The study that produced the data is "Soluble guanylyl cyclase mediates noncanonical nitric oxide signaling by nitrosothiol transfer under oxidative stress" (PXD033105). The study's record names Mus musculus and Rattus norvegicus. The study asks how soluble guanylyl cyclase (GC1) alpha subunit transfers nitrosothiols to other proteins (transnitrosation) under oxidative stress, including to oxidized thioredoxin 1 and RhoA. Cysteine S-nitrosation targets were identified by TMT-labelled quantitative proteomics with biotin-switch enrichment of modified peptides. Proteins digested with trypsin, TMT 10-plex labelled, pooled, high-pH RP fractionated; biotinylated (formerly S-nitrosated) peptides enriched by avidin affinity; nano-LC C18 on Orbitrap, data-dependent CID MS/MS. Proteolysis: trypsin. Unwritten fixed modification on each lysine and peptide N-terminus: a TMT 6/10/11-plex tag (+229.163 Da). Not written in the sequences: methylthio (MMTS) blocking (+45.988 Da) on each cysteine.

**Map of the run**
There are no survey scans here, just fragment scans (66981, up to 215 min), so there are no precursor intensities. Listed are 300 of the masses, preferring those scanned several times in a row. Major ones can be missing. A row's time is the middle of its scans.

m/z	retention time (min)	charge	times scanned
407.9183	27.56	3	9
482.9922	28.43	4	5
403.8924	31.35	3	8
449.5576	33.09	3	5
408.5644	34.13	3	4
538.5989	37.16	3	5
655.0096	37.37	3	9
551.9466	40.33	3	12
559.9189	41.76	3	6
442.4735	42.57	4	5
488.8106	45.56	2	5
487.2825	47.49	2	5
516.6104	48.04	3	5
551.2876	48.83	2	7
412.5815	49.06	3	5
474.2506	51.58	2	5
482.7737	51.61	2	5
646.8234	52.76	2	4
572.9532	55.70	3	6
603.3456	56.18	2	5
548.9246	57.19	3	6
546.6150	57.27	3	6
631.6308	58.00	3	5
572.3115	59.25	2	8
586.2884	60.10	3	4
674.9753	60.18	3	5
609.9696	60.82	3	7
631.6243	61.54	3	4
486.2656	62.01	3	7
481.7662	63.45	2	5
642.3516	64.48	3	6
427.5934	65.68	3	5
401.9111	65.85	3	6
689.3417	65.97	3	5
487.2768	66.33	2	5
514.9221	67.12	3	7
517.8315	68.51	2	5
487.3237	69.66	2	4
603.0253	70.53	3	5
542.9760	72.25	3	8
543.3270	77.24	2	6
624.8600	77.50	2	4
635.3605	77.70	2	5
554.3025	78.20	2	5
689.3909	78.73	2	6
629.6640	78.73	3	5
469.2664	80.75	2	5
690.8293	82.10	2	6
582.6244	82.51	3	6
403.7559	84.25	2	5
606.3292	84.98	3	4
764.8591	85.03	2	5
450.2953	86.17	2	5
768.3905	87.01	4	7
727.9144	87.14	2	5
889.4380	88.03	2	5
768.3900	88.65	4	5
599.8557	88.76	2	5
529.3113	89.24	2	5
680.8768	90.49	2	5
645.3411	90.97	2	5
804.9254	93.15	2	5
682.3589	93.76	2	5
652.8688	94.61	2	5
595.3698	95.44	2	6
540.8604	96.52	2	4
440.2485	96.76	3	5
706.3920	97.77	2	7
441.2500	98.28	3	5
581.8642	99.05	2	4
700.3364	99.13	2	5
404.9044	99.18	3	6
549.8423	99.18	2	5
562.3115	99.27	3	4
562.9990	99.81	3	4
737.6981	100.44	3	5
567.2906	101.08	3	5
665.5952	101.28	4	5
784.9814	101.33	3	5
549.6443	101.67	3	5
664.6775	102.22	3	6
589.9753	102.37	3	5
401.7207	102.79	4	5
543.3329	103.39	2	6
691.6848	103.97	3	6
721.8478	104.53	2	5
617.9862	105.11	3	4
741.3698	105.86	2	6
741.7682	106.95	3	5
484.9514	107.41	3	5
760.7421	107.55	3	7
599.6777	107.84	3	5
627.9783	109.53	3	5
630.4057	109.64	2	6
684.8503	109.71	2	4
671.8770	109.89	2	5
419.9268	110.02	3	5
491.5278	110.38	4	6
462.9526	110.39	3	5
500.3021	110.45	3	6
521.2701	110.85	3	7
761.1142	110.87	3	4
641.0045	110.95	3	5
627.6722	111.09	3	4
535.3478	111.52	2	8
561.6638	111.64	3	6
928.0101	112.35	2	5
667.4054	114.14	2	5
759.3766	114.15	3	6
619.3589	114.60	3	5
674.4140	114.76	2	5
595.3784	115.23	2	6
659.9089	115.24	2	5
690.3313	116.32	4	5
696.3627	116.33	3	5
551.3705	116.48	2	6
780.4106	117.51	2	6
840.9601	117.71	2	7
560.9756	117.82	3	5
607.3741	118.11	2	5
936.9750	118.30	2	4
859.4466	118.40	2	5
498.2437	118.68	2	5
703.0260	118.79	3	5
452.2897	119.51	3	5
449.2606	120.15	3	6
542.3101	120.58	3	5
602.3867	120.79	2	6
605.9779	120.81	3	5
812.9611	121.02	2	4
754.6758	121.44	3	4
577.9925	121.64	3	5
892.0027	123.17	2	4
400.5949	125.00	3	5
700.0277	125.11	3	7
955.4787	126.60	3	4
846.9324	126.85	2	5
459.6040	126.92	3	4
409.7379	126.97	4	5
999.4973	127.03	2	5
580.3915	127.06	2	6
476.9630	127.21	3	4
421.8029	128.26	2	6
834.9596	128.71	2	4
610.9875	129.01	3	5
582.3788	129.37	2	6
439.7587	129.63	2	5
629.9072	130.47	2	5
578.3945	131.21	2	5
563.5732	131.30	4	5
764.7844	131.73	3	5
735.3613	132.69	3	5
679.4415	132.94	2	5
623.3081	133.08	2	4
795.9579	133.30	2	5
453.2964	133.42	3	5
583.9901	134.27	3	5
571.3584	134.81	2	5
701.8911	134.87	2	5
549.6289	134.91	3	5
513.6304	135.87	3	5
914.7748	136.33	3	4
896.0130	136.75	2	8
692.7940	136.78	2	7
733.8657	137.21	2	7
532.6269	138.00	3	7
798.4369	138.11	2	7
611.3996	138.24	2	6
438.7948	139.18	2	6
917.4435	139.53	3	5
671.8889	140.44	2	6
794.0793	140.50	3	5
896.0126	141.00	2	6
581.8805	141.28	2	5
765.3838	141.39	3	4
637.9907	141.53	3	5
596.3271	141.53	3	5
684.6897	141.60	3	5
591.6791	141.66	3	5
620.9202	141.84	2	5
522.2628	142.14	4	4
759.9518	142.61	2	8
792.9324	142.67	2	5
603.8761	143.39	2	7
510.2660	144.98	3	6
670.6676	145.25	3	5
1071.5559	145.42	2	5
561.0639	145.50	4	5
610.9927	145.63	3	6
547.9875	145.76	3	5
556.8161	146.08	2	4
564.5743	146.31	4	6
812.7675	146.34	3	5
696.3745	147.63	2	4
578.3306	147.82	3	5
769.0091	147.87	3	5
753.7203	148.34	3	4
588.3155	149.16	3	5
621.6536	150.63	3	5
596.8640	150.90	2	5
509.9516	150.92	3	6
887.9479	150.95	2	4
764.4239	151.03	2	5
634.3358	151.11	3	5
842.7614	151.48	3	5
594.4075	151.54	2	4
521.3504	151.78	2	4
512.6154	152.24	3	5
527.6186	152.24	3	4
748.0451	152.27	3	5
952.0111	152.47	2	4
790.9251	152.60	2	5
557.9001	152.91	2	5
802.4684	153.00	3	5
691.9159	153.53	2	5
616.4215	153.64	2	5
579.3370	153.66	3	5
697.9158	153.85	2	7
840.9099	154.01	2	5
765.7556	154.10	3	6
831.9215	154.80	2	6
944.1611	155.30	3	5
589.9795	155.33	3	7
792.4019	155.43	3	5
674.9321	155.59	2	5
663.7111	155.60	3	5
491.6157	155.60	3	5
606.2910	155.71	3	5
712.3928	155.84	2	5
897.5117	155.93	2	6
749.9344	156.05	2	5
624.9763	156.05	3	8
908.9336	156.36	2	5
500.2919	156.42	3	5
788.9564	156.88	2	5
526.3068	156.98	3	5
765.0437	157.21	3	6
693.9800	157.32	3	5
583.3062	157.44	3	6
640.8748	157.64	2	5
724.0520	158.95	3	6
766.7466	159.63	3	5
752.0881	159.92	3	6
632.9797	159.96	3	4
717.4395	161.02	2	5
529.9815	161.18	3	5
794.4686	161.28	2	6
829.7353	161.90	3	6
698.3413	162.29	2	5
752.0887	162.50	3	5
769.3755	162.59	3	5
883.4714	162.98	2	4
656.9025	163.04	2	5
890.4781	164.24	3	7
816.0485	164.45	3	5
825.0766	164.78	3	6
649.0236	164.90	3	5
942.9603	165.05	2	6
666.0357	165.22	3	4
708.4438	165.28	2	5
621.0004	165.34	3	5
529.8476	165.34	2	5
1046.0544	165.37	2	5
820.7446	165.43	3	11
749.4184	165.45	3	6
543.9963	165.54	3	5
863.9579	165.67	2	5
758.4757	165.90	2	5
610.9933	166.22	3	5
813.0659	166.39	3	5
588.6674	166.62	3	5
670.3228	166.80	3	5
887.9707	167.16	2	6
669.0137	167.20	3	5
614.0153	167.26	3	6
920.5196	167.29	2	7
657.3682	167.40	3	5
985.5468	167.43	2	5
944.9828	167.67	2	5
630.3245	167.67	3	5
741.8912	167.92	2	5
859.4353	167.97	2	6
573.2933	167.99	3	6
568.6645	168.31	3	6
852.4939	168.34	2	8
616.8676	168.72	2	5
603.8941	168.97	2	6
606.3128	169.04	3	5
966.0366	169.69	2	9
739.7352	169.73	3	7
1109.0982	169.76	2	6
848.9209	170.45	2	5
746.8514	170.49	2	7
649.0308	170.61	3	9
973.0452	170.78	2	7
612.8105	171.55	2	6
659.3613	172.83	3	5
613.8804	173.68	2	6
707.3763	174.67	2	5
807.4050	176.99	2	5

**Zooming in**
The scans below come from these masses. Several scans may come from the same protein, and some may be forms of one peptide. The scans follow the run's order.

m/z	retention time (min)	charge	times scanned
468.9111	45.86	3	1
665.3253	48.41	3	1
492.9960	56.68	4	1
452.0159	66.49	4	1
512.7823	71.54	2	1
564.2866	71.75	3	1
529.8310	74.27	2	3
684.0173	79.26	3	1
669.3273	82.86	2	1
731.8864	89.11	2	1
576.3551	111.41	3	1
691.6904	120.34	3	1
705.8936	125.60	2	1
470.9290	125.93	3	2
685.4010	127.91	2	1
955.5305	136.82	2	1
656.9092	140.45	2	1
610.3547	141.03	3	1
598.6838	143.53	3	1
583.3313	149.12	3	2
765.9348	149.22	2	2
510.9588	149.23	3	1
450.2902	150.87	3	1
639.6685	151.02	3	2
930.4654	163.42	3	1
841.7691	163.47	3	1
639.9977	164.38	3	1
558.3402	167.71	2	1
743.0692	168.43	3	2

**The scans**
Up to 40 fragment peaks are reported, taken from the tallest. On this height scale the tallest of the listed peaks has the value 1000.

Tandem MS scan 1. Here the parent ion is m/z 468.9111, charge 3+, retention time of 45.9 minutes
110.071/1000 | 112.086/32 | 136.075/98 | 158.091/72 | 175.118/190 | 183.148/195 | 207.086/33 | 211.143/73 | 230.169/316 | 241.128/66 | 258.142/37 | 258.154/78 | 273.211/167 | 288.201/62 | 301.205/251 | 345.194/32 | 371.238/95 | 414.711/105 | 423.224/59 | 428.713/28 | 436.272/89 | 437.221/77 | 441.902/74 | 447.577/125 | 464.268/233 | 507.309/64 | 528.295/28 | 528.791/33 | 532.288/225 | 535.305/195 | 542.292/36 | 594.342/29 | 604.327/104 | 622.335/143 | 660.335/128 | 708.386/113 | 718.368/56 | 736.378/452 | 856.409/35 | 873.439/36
Peptide: AYASNHPIM[Oxidation]R
Confidence in the match: 99%
Fragment annotation: Imm-H (110.071) | Imm-R-NH3 (112.086) | Imm-Y (136.075) | y1-NH3 (158.091) | y1 (175.118) | internal PI-CO (183.148) | internal PI (211.143) | whole tag (230.169) | y2-CH4SO (258.154) | a1 (273.211) | b1 (301.205) | y3-CH4SO (371.238) | b6-NH3^2 (428.713) | a2 (436.272) | b6^2 (437.221) | p-CH4SO^3 (447.577) | b2 (464.268) | a3 (507.309) | y4 (532.288) | b3 (535.305) | b8^2 (542.292) | a4 (594.342) | b4-H2O (604.327) | b4 (622.335) | a5 (708.386) | b5-H2O (718.368) | b5 (736.378) | b6-NH3 (856.409) | b6 (873.439)

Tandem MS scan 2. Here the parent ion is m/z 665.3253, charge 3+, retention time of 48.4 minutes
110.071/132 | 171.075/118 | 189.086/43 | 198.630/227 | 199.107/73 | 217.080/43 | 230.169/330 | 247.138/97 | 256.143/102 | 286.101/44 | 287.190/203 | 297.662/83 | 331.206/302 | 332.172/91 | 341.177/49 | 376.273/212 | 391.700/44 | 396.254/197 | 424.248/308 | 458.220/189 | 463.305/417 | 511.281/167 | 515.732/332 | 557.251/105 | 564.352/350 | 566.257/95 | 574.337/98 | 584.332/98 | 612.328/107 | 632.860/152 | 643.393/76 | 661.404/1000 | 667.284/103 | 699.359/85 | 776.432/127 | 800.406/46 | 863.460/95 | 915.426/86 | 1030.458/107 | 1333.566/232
Peptide: GHSTSTDDTSDPTSK
Confidence in the match: 99%
Fragment annotation: Imm-H (110.071) | internal ST-H2O (171.075) | internal ST (189.086) | internal PT (199.107) | internal TD (217.080) | whole tag (230.169) | b3-H2O^2 (247.138) | b3^2 (256.143) | b1 (287.190) | b4-H2O^2 (297.662) | y4^2 (331.206) | b5-H2O^2 (341.177) | y1 (376.273) | b6-H2O^2 (391.700) | a2 (396.254) | b2 (424.248) | b7^2 (458.220) | y2 (463.305) | b3 (511.281) | b8^2 (515.732) | b9-H2O^2 (557.251) | y3 (564.352) | b9^2 (566.257) | a4 (584.332) | b4 (612.328) | y4-H2O (643.393) | y4 (661.404) | b11^2 (667.284) | b5 (699.359) | y5 (776.432) | b6 (800.406) | y6 (863.460) | b7 (915.426) | b8 (1030.458) | b11 (1333.566)

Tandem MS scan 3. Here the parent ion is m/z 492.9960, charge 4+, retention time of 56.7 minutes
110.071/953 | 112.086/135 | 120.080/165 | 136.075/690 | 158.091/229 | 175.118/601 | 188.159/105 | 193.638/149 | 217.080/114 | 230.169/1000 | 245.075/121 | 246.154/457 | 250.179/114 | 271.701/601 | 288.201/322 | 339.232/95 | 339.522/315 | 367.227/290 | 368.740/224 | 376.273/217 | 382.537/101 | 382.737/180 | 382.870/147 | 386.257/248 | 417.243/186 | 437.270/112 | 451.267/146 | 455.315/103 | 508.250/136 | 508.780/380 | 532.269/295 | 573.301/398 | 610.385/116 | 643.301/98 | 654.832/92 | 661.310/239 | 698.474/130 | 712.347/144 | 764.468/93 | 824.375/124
Peptide: LRQHHDEYEDEIR
Confidence in the match: 99%
Fragment annotation: Imm-H (110.071) | Imm-R-NH3 (112.086) | Imm-Y (136.075) | y1-NH3 (158.091) | y1 (175.118) | internal DE-CO (217.080) | whole tag (230.169) | internal DE (245.075) | b2^2 (250.179) | y2 (288.201) | b6^3 (339.522) | b7^3 (382.537) | b4^2 (382.737) | y3 (417.243) | b5^2 (451.267) | b6^2 (508.780) | y4 (532.269) | b7^2 (573.301) | b3-NH3 (610.385) | y5-H2O (643.301) | b8^2 (654.832) | y5 (661.310) | b4 (764.468) | y6 (824.375)

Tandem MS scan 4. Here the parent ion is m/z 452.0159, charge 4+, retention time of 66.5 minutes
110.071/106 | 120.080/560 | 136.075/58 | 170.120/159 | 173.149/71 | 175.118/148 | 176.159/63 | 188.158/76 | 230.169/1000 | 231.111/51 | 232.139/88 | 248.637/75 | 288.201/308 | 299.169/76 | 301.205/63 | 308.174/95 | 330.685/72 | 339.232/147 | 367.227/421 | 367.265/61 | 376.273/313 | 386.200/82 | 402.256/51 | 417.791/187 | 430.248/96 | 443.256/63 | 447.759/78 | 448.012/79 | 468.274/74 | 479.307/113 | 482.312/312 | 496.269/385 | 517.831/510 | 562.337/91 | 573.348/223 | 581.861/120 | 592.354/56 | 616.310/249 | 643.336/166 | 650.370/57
Peptide: HEFQAETKK
Confidence in the match: 99%
Fragment annotation: Imm-H (110.071) | Imm-F (120.080) | whole tag (230.169) | b2^2 (248.637) | a1 (339.232) | b1 (367.227) | y2^2 (367.265) | y1 (376.273) | b4^2 (386.200) | y3^2 (417.791) | p-NH3^4 (447.759) | p-NH3^4 isotope (448.012) | a2 (468.274) | y4^2 (482.312) | b2 (496.269) | y5^2 (517.831) | y6-NH3^2 (573.348) | y6^2 (581.861) | b3 (643.336)

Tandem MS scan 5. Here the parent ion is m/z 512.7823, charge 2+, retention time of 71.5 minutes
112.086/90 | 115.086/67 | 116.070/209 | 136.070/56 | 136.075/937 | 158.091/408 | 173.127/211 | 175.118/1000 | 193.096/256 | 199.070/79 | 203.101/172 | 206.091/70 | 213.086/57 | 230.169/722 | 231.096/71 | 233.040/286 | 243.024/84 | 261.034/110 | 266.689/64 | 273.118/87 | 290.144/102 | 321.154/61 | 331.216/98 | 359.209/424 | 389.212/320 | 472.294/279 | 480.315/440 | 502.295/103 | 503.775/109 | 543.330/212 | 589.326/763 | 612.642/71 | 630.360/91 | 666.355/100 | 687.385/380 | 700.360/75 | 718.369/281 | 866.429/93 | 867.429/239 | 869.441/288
Peptide: ELASGYR
Confidence in the match: 98%
Fragment annotation: Imm-R-NH3 (112.086) | Imm-Y (136.075) | y1-NH3 (158.091) | y1 (175.118) | whole tag (230.169) | y2-NH3 (321.154) | a1 (331.216) | b1 (359.209) | b2 (472.294) | p-H2O^2 (503.775) | b3 (543.330) | b4 (630.360) | y6 (666.355) | b5 (687.385)

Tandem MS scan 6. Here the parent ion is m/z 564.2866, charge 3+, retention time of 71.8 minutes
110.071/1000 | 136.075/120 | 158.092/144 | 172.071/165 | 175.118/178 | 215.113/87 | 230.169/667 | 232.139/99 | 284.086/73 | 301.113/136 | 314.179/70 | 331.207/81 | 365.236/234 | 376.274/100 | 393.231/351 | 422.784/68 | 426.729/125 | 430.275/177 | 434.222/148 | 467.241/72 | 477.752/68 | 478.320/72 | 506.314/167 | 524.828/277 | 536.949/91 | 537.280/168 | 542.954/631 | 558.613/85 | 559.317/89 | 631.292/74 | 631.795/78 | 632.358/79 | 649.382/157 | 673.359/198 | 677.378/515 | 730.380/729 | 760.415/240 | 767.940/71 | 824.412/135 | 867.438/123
Peptide: YIGNM[Oxidation]HGNEVVGR
Confidence in the match: 99%
Fragment annotation: Imm-H (110.071) | Imm-Y (136.075) | y1-NH3 (158.092) | internal GN (172.071) | y1 (175.118) | y2-NH3 (215.113) | whole tag (230.169) | y2 (232.139) | internal GNE (301.113) | y3-NH3 (314.179) | y3 (331.207) | a1 (365.236) | b1 (393.231) | y4 (430.275) | y8^2 (434.222) | a2 (478.320) | b2 (506.314) | p-CH4SO^3 (542.954) | p-NH3^3 (558.613) | y5 (559.317) | b9^2 (631.292) | b9^2 isotope (631.795) | a4 (649.382) | y6 (673.359) | b4 (677.378) | y7 (730.380) | b5-CH4SO (760.415) | b5 (824.412) | y8 (867.438)

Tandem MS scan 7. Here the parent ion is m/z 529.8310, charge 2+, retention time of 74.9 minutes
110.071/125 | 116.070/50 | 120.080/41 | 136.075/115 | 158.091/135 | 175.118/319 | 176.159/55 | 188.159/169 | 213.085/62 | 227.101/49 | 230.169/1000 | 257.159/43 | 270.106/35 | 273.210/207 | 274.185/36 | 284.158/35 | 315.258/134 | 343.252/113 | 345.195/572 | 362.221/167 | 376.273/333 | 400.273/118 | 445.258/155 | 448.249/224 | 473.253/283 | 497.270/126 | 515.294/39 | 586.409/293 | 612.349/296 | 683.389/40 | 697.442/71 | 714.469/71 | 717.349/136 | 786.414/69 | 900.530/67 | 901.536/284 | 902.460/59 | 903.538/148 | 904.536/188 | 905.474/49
Peptide: no reliable match

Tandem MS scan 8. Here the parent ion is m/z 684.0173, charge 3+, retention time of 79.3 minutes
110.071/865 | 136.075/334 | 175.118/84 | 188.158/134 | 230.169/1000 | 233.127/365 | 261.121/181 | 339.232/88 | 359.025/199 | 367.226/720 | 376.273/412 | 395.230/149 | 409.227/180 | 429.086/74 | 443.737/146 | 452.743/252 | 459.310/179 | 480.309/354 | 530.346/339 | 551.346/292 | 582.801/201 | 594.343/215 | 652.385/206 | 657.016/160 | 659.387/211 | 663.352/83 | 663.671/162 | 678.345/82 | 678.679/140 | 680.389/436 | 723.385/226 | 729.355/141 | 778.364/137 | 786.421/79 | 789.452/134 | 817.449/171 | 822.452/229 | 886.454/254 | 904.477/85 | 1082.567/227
Peptide: HLAEHSPYYEAM[Oxidation]K
Confidence in the match: 99%
Fragment annotation: Imm-H (110.071) | Imm-Y (136.075) | whole tag (230.169) | internal PY-CO (233.127) | internal PY (261.121) | a1 (339.232) | b1 (367.226) | y1 (376.273) | b5^2 (409.227) | b6^2 (452.743) | y2-CH4SO (459.310) | b2 (480.309) | y3-CH4SO (530.346) | b3 (551.346) | b8^2 (582.801) | y3 (594.343) | y4-CH4SO (659.387) | p-NH3^3 (678.345) | p-NH3^3 isotope (678.679) | b4 (680.389) | y4 (723.385) | a5 (789.452) | b5 (817.449) | y5-CH4SO (822.452) | y5 (886.454) | b6 (904.477) | y7-CH4SO (1082.567)

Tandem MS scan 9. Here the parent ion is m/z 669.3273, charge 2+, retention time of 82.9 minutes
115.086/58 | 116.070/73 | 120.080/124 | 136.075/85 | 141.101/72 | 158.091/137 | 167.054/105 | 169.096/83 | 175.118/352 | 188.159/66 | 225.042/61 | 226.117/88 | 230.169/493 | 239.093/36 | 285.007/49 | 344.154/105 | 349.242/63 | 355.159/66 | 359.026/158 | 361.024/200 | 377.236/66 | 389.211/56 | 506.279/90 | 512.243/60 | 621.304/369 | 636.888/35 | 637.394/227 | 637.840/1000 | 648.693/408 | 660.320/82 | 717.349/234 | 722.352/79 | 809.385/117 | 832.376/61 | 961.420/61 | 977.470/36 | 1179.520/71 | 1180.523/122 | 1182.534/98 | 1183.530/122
Peptide: FEDTSPAGER
Confidence in the match: 99%
Fragment annotation: Imm-F (120.080) | y1-NH3 (158.091) | y1 (175.118) | internal PAG (226.117) | whole tag (230.169) | y3-NH3 (344.154) | a1 (349.242) | internal PAGE (355.159) | b1 (377.236) | b2 (506.279) | y5-NH3 (512.243) | b3 (621.304) | p-H2O^2 (660.320) | y7 (717.349) | b4 (722.352) | b5 (809.385) | y8 (832.376) | y9 (961.420) | b7 (977.470)

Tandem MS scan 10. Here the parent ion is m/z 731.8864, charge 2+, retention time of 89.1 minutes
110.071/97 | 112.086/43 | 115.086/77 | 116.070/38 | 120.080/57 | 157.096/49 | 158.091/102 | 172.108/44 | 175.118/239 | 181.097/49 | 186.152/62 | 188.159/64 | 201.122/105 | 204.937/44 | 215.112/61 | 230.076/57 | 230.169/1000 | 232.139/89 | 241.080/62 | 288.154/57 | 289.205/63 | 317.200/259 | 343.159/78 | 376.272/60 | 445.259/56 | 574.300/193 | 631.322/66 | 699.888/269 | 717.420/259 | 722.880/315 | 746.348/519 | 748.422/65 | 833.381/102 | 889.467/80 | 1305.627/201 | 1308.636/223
Peptide: SQEGDSISVVGR
Confidence in the match: 99%
Fragment annotation: Imm-R-NH3 (112.086) | internal VG (157.096) | y1-NH3 (158.091) | y1 (175.118) | internal SI (201.122) | y2-NH3 (215.112) | whole tag (230.169) | y2 (232.139) | internal SIS (288.154) | a1 (289.205) | b1 (317.200) | b2 (445.259) | b3 (574.300) | b4 (631.322) | y7 (717.420) | p-H2O^2 (722.880) | b5 (746.348) | b6 (833.381) | y9 (889.467)

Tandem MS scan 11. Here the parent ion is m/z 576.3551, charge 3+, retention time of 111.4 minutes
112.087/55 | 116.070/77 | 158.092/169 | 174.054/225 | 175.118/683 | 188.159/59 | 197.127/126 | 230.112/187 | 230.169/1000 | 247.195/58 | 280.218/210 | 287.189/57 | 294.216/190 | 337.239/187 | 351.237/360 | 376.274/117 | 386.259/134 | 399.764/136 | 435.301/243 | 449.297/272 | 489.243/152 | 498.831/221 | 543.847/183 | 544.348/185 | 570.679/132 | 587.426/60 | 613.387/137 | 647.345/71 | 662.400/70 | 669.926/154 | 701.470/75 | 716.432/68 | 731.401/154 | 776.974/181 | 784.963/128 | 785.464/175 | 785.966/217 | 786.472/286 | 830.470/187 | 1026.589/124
Peptide: KNPVVTQLVDR
Confidence in the match: 99%
Fragment annotation: Imm-R-NH3 (112.087) | y1-NH3 (158.092) | y1 (175.118) | internal PV (197.127) | internal TQ (230.112) | whole tag (230.169) | b1^2 (294.216) | b2^2 (351.237) | b3^2 (399.764) | b4^2 (449.297) | b5^2 (498.831) | p-NH3^3 (570.679) | b1 (587.426) | b7^2 (613.387) | b8^2 (669.926) | b2 (701.470) | y6 (731.401) | b10^2 (776.974) | y7 (830.470) | y9 (1026.589)

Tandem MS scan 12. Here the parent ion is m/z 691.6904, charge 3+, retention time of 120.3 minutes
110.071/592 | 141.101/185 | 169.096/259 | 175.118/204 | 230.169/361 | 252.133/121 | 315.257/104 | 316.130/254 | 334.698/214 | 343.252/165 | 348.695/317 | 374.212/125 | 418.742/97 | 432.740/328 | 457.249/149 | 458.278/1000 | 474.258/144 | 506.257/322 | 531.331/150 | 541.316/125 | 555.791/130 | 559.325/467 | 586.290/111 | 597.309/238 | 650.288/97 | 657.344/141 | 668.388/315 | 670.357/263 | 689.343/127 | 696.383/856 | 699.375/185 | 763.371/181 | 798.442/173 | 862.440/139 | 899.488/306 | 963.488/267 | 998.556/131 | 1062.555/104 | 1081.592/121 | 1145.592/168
Peptide: LDTHPAM[Oxidation]VTVLEM[Oxidation]GAAR
Confidence in the match: 99%
Fragment annotation: Imm-H (110.071) | internal PA-CO (141.101) | internal PA (169.096) | y1 (175.118) | whole tag (230.169) | a1 (315.257) | internal PAM[Oxidation] (316.130) | b1 (343.252) | b4^2 (348.695) | y4 (374.212) | b6^2 (432.740) | y5-CH4SO (457.249) | b2 (458.278) | b7^2 (506.257) | a3 (531.331) | b3-H2O (541.316) | b8^2 (555.791) | b3 (559.325) | y6-CH4SO (586.290) | b9-H2O^2 (597.309) | y6 (650.288) | y13-CH4SO^2 (657.344) | a4 (668.388) | p-CH4SO^3 (670.357) | y13^2 (689.343) | b4 (696.383) | y7-CH4SO (699.375) | y7 (763.371) | y8-CH4SO (798.442) | y8 (862.440) | y9-CH4SO (899.488) | y9 (963.488) | y10-CH4SO (998.556) | y10 (1062.555) | y11-CH4SO (1145.592)

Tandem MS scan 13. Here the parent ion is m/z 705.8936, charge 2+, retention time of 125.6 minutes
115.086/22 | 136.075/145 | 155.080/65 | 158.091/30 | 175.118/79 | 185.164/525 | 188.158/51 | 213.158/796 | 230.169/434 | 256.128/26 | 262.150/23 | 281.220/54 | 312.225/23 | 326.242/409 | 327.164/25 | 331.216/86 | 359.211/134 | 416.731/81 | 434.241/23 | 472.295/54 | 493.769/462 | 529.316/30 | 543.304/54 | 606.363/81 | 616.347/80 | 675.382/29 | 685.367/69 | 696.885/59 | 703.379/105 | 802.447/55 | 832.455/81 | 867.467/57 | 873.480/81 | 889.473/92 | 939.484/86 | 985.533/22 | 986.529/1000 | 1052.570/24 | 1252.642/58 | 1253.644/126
Peptide: ELGSSVALYSR
Confidence in the match: 90%
Fragment annotation: Imm-Y (136.075) | y1-NH3 (158.091) | y1 (175.118) | whole tag (230.169) | y2 (262.150) | a1 (331.216) | b1 (359.211) | b2 (472.295) | b3 (529.316) | b4 (616.347) | a5 (675.382) | b5-H2O (685.367) | p-H2O^2 (696.885) | b5 (703.379) | b6 (802.447) | b7 (873.480) | y9 (939.484) | y10 (1052.570)

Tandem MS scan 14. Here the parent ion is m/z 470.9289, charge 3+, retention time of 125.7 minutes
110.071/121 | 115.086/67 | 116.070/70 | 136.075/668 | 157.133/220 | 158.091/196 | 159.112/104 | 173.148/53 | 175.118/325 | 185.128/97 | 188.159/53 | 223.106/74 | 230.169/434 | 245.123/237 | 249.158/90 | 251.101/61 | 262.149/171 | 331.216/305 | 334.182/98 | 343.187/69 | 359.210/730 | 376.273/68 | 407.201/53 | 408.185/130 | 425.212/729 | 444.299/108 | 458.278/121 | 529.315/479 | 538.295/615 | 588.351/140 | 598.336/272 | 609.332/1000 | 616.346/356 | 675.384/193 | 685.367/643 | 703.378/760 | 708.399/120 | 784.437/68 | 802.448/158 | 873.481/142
Same neutral mass as scan 13, in a different charge state and at about the same time. Recurring here: scan 13's b1, b3, b4, b5, b6, b7, y1 and y2.
Peptide: ELGSSVALYSR
Confidence in the match: 99%
Fragment annotation: Imm-Y (136.075) | internal AL-CO (157.133) | y1-NH3 (158.091) | y1 (175.118) | internal AL (185.128) | internal YS-CO (223.106) | whole tag (230.169) | y2-NH3 (245.123) | internal YS (251.101) | y2 (262.149) | a1 (331.216) | b1 (359.210) | y3-H2O (407.201) | y3-NH3 (408.185) | y3 (425.212) | a2 (444.299) | b3 (529.315) | y4 (538.295) | a4 (588.351) | b4-H2O (598.336) | y5 (609.332) | b4 (616.346) | a5 (675.384) | b5-H2O (685.367) | b5 (703.378) | y6 (708.399) | b6-H2O (784.437) | b6 (802.448) | b7 (873.481)

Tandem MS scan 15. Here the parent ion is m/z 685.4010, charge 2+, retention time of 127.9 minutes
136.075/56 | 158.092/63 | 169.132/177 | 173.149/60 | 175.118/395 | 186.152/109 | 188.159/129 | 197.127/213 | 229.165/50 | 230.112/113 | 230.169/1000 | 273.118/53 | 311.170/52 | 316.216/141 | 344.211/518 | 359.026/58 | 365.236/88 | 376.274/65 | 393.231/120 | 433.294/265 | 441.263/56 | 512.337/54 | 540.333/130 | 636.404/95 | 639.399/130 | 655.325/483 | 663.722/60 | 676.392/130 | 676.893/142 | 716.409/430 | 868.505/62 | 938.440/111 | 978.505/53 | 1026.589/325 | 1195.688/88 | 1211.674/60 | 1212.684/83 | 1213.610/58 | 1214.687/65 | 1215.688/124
Against scan 11, the neutral mass is about 357.26 Da lighter. The peaks in common include scan 11's y1 and y9. Shifted by that mass: scan 11's b2 to 344.211 (b1 here).
Peptide: NPVVTQLVDR
Confidence in the match: 99%
Fragment annotation: y1-NH3 (158.092) | y1 (175.118) | whole tag (230.169) | y2-NH3 (273.118) | a1 (316.216) | b1 (344.211) | b2 (441.263) | a3 (512.337) | b3 (540.333) | b4 (639.399) | p-H2O^2 (676.392) | p-NH3^2 (676.893) | b6 (868.505) | y9 (1026.589) | b9 (1195.688)

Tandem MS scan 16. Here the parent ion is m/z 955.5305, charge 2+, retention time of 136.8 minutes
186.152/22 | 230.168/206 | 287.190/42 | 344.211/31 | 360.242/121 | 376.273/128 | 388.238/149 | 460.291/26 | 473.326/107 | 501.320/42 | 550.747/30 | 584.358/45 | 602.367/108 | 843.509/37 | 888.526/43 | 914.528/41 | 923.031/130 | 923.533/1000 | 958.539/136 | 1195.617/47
Peptide: GTITIQDTGIGM[Oxidation]TK
Confidence in the match: 99%
Fragment annotation: whole tag (230.168) | b1 (287.190) | a2 (360.242) | y1 (376.273) | b2 (388.238) | y2-NH3 (460.291) | a3 (473.326) | b3 (501.320) | b4-H2O (584.358) | b4 (602.367) | b6 (843.509) | y7-CH4SO (888.526) | p-CH4SO^2 (923.533) | b7 (958.539) | y9 (1195.617)

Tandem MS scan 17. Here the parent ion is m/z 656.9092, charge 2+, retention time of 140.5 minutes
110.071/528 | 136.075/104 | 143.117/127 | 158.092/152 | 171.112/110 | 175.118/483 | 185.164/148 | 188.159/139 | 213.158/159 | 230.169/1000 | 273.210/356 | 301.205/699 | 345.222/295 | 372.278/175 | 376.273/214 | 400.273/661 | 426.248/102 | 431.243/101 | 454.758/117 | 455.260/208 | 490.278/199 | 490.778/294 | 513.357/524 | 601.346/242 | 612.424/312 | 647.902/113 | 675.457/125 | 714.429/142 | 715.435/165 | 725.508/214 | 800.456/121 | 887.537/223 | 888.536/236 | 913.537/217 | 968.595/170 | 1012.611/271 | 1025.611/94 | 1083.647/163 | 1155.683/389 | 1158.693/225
Peptide: AVIVLNEGIR
Confidence in the match: 99%
Fragment annotation: internal GI-CO (143.117) | y1-NH3 (158.092) | internal GI (171.112) | y1 (175.118) | internal VI-CO (185.164) | internal VI (213.158) | whole tag (230.169) | a1 (273.210) | b1 (301.205) | y3 (345.222) | a2 (372.278) | b2 (400.273) | b3 (513.357) | b4 (612.424) | p-H2O^2 (647.902) | b5 (725.508) | y7 (800.456) | y8 (913.537) | b7 (968.595) | y9 (1012.611) | b8 (1025.611)

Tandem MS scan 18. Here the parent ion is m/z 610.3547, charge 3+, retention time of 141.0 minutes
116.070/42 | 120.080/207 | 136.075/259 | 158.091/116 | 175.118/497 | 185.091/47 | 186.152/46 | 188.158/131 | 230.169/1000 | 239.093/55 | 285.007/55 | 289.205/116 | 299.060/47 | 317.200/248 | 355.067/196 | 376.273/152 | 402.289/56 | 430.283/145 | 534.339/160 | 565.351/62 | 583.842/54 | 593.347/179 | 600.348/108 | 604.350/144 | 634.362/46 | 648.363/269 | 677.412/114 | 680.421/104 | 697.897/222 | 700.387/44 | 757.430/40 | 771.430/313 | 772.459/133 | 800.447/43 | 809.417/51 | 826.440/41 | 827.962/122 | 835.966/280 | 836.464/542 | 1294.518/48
Peptide: SLYSEKEVFIR
Confidence in the match: 99%
Fragment annotation: Imm-F (120.080) | Imm-Y (136.075) | y1-NH3 (158.091) | y1 (175.118) | whole tag (230.169) | a1 (289.205) | b1 (317.200) | a2 (402.289) | b2 (430.283) | y4 (534.339) | a3 (565.351) | b6^2 (583.842) | b3 (593.347) | p-H2O^3 (604.350) | b7^2 (648.363) | b8^2 (697.897) | y9^2 (700.387) | b9^2 (771.430) | b5 (809.417) | b10^2 (827.962)

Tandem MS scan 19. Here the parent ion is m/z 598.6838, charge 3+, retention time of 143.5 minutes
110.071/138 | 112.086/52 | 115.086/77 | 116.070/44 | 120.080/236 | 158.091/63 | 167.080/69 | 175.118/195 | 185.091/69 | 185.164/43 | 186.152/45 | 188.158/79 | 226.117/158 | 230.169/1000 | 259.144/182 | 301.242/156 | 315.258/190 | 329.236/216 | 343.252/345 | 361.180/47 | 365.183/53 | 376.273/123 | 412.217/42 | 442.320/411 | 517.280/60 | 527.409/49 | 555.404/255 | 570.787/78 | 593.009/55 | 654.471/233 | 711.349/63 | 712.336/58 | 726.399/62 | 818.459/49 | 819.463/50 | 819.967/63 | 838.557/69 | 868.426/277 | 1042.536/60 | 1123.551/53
Peptide: IVIVPSLNPDGRER
Confidence in the match: 98%
Fragment annotation: Imm-R-NH3 (112.086) | y1-NH3 (158.091) | internal PS-H2O (167.080) | y1 (175.118) | internal PS (185.091) | whole tag (230.169) | y4^2 (259.144) | a1 (315.258) | b1 (343.252) | y6^2 (365.183) | internal PSLN (412.217) | b2 (442.320) | y4 (517.280) | a3 (527.409) | b3 (555.404) | y10^2 (570.787) | p-NH3^3 (593.009) | b4 (654.471) | y6-H2O (711.349) | y6-NH3 (712.336) | y13^2 (726.399) | b6 (838.557) | y10-NH3 (1123.551)

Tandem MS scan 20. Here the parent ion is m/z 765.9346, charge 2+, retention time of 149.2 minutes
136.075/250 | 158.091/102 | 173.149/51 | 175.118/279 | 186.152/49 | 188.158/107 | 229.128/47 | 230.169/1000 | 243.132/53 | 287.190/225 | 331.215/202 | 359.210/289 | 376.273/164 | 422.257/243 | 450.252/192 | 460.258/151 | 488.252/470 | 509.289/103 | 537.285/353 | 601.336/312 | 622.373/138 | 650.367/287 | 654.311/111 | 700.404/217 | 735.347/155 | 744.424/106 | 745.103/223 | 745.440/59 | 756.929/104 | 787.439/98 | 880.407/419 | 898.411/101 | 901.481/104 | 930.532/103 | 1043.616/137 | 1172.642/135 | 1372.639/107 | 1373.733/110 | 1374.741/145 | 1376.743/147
Peptide: EELVSNLGTIAR
Confidence in the match: 99%
Fragment annotation: y1-NH3 (158.091) | y1 (175.118) | y2-NH3 (229.128) | whole tag (230.169) | a1 (331.215) | b1 (359.210) | a2 (460.258) | b2 (488.252) | b3 (601.336) | b4 (700.404) | p-H2O^2 (756.929) | b5 (787.439) | b6 (901.481) | y9 (930.532) | y10 (1043.616)

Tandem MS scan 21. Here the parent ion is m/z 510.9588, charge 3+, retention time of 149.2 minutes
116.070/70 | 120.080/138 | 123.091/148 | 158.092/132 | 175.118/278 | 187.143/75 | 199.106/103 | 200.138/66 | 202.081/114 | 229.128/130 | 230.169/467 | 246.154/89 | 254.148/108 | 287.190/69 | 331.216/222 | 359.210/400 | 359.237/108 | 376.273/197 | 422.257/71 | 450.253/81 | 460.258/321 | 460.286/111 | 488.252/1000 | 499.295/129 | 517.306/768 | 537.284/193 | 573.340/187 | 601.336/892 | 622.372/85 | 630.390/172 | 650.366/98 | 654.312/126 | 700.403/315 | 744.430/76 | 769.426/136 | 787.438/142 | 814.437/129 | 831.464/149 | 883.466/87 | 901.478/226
The same neutral mass as scan 20, in a different charge state and at about the same time. Shared peaks include scan 20's b1, b2, b3, b4, b5, b6 and y1.
Peptide: EELVSNLGTIAR
Confidence in the match: 99%
Fragment annotation: y1-NH3 (158.092) | y1 (175.118) | internal SN (202.081) | y2-NH3 (229.128) | whole tag (230.169) | y2 (246.154) | a1 (331.216) | b1 (359.210) | y3 (359.237) | a2 (460.258) | y4 (460.286) | b2 (488.252) | y5-H2O (499.295) | y5 (517.306) | a3 (573.340) | b3 (601.336) | y6 (630.390) | b4 (700.403) | y7 (744.430) | b5-H2O (769.426) | b5 (787.438) | y8-NH3 (814.437) | y8 (831.464) | b6-H2O (883.466) | b6 (901.478)

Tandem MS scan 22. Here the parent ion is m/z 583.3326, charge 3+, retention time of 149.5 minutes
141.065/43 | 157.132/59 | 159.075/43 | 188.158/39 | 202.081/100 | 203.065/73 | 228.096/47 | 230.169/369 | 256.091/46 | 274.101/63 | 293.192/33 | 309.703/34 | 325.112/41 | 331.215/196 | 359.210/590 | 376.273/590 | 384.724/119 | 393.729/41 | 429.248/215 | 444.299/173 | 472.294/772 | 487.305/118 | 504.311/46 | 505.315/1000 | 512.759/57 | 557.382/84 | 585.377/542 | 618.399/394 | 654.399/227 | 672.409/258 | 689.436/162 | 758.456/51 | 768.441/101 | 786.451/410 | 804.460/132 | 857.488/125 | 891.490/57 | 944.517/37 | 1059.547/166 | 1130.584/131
Peptide: ELISNASDALEK
Confidence in the match: 99%
Fragment annotation: internal AS-H2O (141.065) | internal AS (159.075) | internal SN (202.081) | internal SD (203.065) | whole tag (230.169) | internal ASD-H2O (256.091) | internal ASD (274.101) | y3^2 (309.703) | a1 (331.215) | b1 (359.210) | y1 (376.273) | y5-H2O^2 (393.729) | a2 (444.299) | b2 (472.294) | y2-H2O (487.305) | y2 (505.315) | a3 (557.382) | b3 (585.377) | y3 (618.399) | b4-H2O (654.399) | b4 (672.409) | y4 (689.436) | a5 (758.456) | b5-H2O (768.441) | b5 (786.451) | y5 (804.460) | b6 (857.488) | y6 (891.490) | b7 (944.517) | b8 (1059.547) | b9 (1130.584)

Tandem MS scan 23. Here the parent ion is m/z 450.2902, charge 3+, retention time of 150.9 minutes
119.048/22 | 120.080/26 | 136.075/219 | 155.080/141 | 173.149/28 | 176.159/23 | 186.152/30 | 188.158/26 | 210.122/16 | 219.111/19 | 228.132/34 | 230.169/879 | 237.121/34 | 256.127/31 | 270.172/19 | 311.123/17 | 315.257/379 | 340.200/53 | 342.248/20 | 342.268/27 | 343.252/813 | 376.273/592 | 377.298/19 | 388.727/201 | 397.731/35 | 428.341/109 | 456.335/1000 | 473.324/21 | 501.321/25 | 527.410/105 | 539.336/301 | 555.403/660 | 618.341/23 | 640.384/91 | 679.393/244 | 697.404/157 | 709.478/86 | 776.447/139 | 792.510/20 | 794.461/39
Peptide: LLVPGTYK
Confidence in the match: 99%
Fragment annotation: Imm-Y (136.075) | internal PG (155.080) | whole tag (230.169) | internal PGT (256.127) | y2^2 (270.172) | a1 (315.257) | y4-H2O^2 (340.200) | b1 (343.252) | y1 (376.273) | y5-H2O^2 (388.727) | y5^2 (397.731) | a2 (428.341) | b2 (456.335) | a3 (527.410) | y2 (539.336) | b3 (555.403) | y3 (640.384) | y4-H2O (679.393) | y4 (697.404) | b5 (709.478) | y5-H2O (776.447) | b6-H2O (792.510) | y5 (794.461)

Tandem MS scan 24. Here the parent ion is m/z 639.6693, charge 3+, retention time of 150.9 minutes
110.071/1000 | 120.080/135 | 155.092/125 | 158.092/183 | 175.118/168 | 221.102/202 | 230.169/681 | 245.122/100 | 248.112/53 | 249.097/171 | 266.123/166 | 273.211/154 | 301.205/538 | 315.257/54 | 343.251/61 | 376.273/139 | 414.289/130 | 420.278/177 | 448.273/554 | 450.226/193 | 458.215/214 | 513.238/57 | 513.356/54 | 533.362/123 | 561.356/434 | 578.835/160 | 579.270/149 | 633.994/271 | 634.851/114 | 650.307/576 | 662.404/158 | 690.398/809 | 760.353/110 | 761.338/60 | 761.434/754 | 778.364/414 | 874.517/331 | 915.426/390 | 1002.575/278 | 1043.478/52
Peptide: AFLEALQHQAETSSR
Confidence in the match: 99%
Fragment annotation: Imm-H (110.071) | Imm-F (120.080) | y1-NH3 (158.092) | y1 (175.118) | whole tag (230.169) | y2-NH3 (245.122) | internal QH (266.123) | a1 (273.211) | b1 (301.205) | a2 (420.278) | b2 (448.273) | y4 (450.226) | y8^2 (458.215) | y9-H2O^2 (513.238) | a3 (533.362) | b3 (561.356) | y5 (579.270) | p-NH3^3 (633.994) | y6 (650.307) | a4 (662.404) | b4 (690.398) | y7-H2O (760.353) | y7-NH3 (761.338) | b5 (761.434) | y7 (778.364) | b6 (874.517) | y8 (915.426) | b7 (1002.575) | y9 (1043.478)

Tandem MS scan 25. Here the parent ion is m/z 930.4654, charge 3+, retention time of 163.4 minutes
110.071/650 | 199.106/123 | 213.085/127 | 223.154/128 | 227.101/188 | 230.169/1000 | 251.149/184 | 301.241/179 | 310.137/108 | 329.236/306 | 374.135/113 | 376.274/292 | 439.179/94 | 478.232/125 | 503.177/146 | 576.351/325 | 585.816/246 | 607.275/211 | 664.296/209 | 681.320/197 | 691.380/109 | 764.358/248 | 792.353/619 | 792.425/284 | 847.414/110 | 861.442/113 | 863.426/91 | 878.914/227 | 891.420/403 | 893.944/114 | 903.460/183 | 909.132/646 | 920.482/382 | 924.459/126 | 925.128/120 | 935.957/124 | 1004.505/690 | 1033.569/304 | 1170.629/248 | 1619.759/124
Peptide: VCEGQVLPEM[Oxidation]EIHLQTDAEK
Confidence in the match: 99%
Fragment annotation: Imm-H (110.071) | internal PE-CO (199.106) | internal IH-CO (223.154) | internal PE (227.101) | whole tag (230.169) | internal IH (251.149) | a1 (301.241) | b1 (329.236) | internal PEM[Oxidation] (374.135) | y1 (376.274) | b2 (478.232) | internal PEM[Oxidation]E (503.177) | y3 (576.351) | y8^2 (585.816) | b3 (607.275) | b4 (664.296) | y4 (691.380) | a5 (764.358) | b5 (792.353) | y5 (792.425) | a6 (863.426) | b13^2 (878.914) | b6 (891.420) | y6-NH3 (903.460) | p-CH4SO^3 (909.132) | y6 (920.482) | p-H2O^3 (924.459) | b7 (1004.505) | y7 (1033.569) | y8 (1170.629) | b12 (1619.759)

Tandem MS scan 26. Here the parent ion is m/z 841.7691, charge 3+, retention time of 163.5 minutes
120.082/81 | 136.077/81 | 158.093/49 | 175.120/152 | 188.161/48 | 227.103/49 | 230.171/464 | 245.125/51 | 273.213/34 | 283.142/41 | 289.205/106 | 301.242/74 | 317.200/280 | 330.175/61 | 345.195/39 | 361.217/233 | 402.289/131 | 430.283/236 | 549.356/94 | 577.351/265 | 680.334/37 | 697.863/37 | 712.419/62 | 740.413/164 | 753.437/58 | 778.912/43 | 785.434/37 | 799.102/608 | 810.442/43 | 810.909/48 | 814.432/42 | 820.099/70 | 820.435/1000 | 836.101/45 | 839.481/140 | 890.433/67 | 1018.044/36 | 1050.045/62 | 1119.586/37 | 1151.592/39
Peptide: SIFYVPEM[Oxidation]KPSM[Oxidation]FDVSR
Confidence in the match: 99%
Fragment annotation: Imm-F (120.082) | Imm-Y (136.077) | y1-NH3 (158.093) | y1 (175.120) | internal PE (227.103) | y2-NH3 (245.125) | a1 (289.205) | b1 (317.200) | y3 (361.217) | a2 (402.289) | b2 (430.283) | a3 (549.356) | b3 (577.351) | a4 (712.419) | b4 (740.413) | b9^2 (785.434) | p-CH4SO^3 (820.435) | b5 (839.481) | y8-CH4SO (890.433)

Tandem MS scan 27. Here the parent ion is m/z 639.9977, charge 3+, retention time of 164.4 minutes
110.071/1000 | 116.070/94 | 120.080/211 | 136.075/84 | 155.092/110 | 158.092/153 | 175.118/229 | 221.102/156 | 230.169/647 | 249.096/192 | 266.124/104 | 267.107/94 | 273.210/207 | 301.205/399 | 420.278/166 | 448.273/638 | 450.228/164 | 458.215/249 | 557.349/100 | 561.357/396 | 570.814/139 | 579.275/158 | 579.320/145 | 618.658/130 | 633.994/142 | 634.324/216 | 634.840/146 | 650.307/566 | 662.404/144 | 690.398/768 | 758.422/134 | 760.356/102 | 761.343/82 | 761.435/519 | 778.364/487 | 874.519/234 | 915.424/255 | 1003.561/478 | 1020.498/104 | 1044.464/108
Against scan 24, this peptide measures about 0.99 Da heavier. The peaks in common include that scan's b6, y1, y4, y5, y6, y7, y8 and y8^2. Moved by the same mass: scan 24's b7 to 1003.561, y9 to 1044.464.
Peptide: AFLEALQ[Deamidated]HQAETSSR
Confidence in the match: 99%
Fragment annotation: Imm-H (110.071) | Imm-F (120.080) | y1-NH3 (158.092) | y1 (175.118) | whole tag (230.169) | internal HQ (266.124) | internal Q[Deamidated]H (267.107) | a1 (273.210) | b1 (301.205) | a2 (420.278) | b2 (448.273) | y4 (450.228) | y8^2 (458.215) | b3 (561.357) | b8^2 (570.814) | y5 (579.275) | p-H2O^3 (633.994) | p-NH3^3 (634.324) | b9^2 (634.840) | y6 (650.307) | a4 (662.404) | b4 (690.398) | y7-H2O (760.356) | y7-NH3 (761.343) | b5 (761.435) | y7 (778.364) | b6 (874.519) | y8 (915.424) | b7 (1003.561) | y9 (1044.464)

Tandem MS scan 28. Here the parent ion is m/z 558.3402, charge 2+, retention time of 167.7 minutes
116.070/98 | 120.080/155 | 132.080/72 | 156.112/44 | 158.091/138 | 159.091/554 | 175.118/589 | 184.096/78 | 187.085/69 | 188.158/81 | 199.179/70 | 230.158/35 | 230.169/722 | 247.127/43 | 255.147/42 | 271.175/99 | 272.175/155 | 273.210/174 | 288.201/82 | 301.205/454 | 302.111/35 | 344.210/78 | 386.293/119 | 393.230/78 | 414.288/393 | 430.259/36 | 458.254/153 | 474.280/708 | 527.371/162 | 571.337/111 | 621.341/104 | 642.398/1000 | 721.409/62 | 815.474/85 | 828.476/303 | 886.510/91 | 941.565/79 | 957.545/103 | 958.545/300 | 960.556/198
Peptide: ALIDWIR
Confidence in the match: 99%
Fragment annotation: y1-NH3 (158.091) | Imm-W (159.091) | y1 (175.118) | whole tag (230.169) | y2-NH3 (271.175) | a1 (273.210) | y2 (288.201) | b1 (301.205) | internal DW (302.111) | a2 (386.293) | b2 (414.288) | y3 (474.280) | b3 (527.371) | b4 (642.398) | y6 (815.474) | b5 (828.476) | b6 (941.565)

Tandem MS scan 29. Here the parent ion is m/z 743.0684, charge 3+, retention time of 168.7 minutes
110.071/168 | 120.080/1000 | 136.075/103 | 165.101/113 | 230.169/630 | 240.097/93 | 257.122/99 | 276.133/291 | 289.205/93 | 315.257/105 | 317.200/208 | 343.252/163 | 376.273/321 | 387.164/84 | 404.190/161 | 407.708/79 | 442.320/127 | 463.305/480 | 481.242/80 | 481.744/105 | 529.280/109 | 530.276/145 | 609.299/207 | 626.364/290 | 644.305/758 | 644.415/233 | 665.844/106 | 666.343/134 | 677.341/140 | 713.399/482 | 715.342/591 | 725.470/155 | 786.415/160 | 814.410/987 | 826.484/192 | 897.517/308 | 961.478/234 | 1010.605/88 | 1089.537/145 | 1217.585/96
Peptide: SPDDAVFQQIALSYSK
Confidence in the match: 99%
Fragment annotation: Imm-F (120.080) | Imm-Y (136.075) | whole tag (230.169) | internal QQ (257.122) | internal FQ (276.133) | a1 (289.205) | b1 (317.200) | y1 (376.273) | internal FQQ (404.190) | y2 (463.305) | b3 (529.280) | y3 (626.364) | b4 (644.305) | y4 (713.399) | b5 (715.342) | a6 (786.415) | b6 (814.410) | y5 (826.484) | y6 (897.517) | b7 (961.478) | y7 (1010.605) | b8 (1089.537) | b9 (1217.585)

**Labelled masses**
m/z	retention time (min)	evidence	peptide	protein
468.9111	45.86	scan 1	AYASNHPIM[Oxidation]R	Cpd
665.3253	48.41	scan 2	GHSTSTDDTSDPTSK	Cpd
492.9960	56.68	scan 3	LRQHHDEYEDEIR	Cpd
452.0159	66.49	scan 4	HEFQAETKK	Trap1
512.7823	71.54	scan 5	ELASGYR	Cpd
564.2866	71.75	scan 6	YIGNM[Oxidation]HGNEVVGR	Cpd
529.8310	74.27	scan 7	not assigned	-
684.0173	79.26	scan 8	HLAEHSPYYEAM[Oxidation]K	Trap1
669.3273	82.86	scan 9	FEDTSPAGER	Trap1
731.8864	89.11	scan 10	SQEGDSISVVGR	Cpd
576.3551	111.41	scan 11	KNPVVTQLVDR	Cpd
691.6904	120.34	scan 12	LDTHPAM[Oxidation]VTVLEM[Oxidation]GAAR	Trap1
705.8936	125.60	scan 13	ELGSSVALYSR	Trap1
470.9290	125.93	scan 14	ELGSSVALYSR	Trap1
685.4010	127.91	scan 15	NPVVTQLVDR	Cpd
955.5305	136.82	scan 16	GTITIQDTGIGM[Oxidation]TK	Trap1
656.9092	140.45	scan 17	AVIVLNEGIR	Cpd
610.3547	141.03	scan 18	SLYSEKEVFIR	Trap1
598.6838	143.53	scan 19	IVIVPSLNPDGRER	Cpd
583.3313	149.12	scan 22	ELISNASDALEK	Trap1
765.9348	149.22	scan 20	EELVSNLGTIAR	Trap1
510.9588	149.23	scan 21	EELVSNLGTIAR	Trap1
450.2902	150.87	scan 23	LLVPGTYK	Cpd
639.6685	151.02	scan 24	AFLEALQHQAETSSR	Trap1
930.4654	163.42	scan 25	VCEGQVLPEM[Oxidation]EIHLQTDAEK	Trap1
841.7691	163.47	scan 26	SIFYVPEM[Oxidation]KPSM[Oxidation]FDVSR	Trap1
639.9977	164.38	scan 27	AFLEALQ[Deamidated]HQAETSSR	Trap1
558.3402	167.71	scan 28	ALIDWIR	Cpd
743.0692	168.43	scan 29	SPDDAVFQQIALSYSK	Cpd

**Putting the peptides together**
- Scans 1, 2, 3, 5, 6, 10, 11, 15, 17, 19, 23, 28 and 29: 13 peptides of Carboxypeptidase D (Cpd, Q9JHW1, Rattus norvegicus). These scans cover residues 155-161, 240-246, 294-303, 559-571, 614-625, 694-709, 834-841, 886-900, 1015-1025, 1028-1041, 1228-1237 and 1335-1347 of its 1378 residues.
- Scans 4, 8, 9, 12, 13, 14, 16, 18, 20, 21, 22, 24, 25, 26 and 27: 12 peptides of Heat shock protein 75 kDa, mitochondrial (Trap1, Q5XHZ0, Rattus norvegicus). These scans cover residues 90-98, 106-128, 134-179, 184-198, 343-370, 508-520, 566-575 and 605-621 of its 706 residues.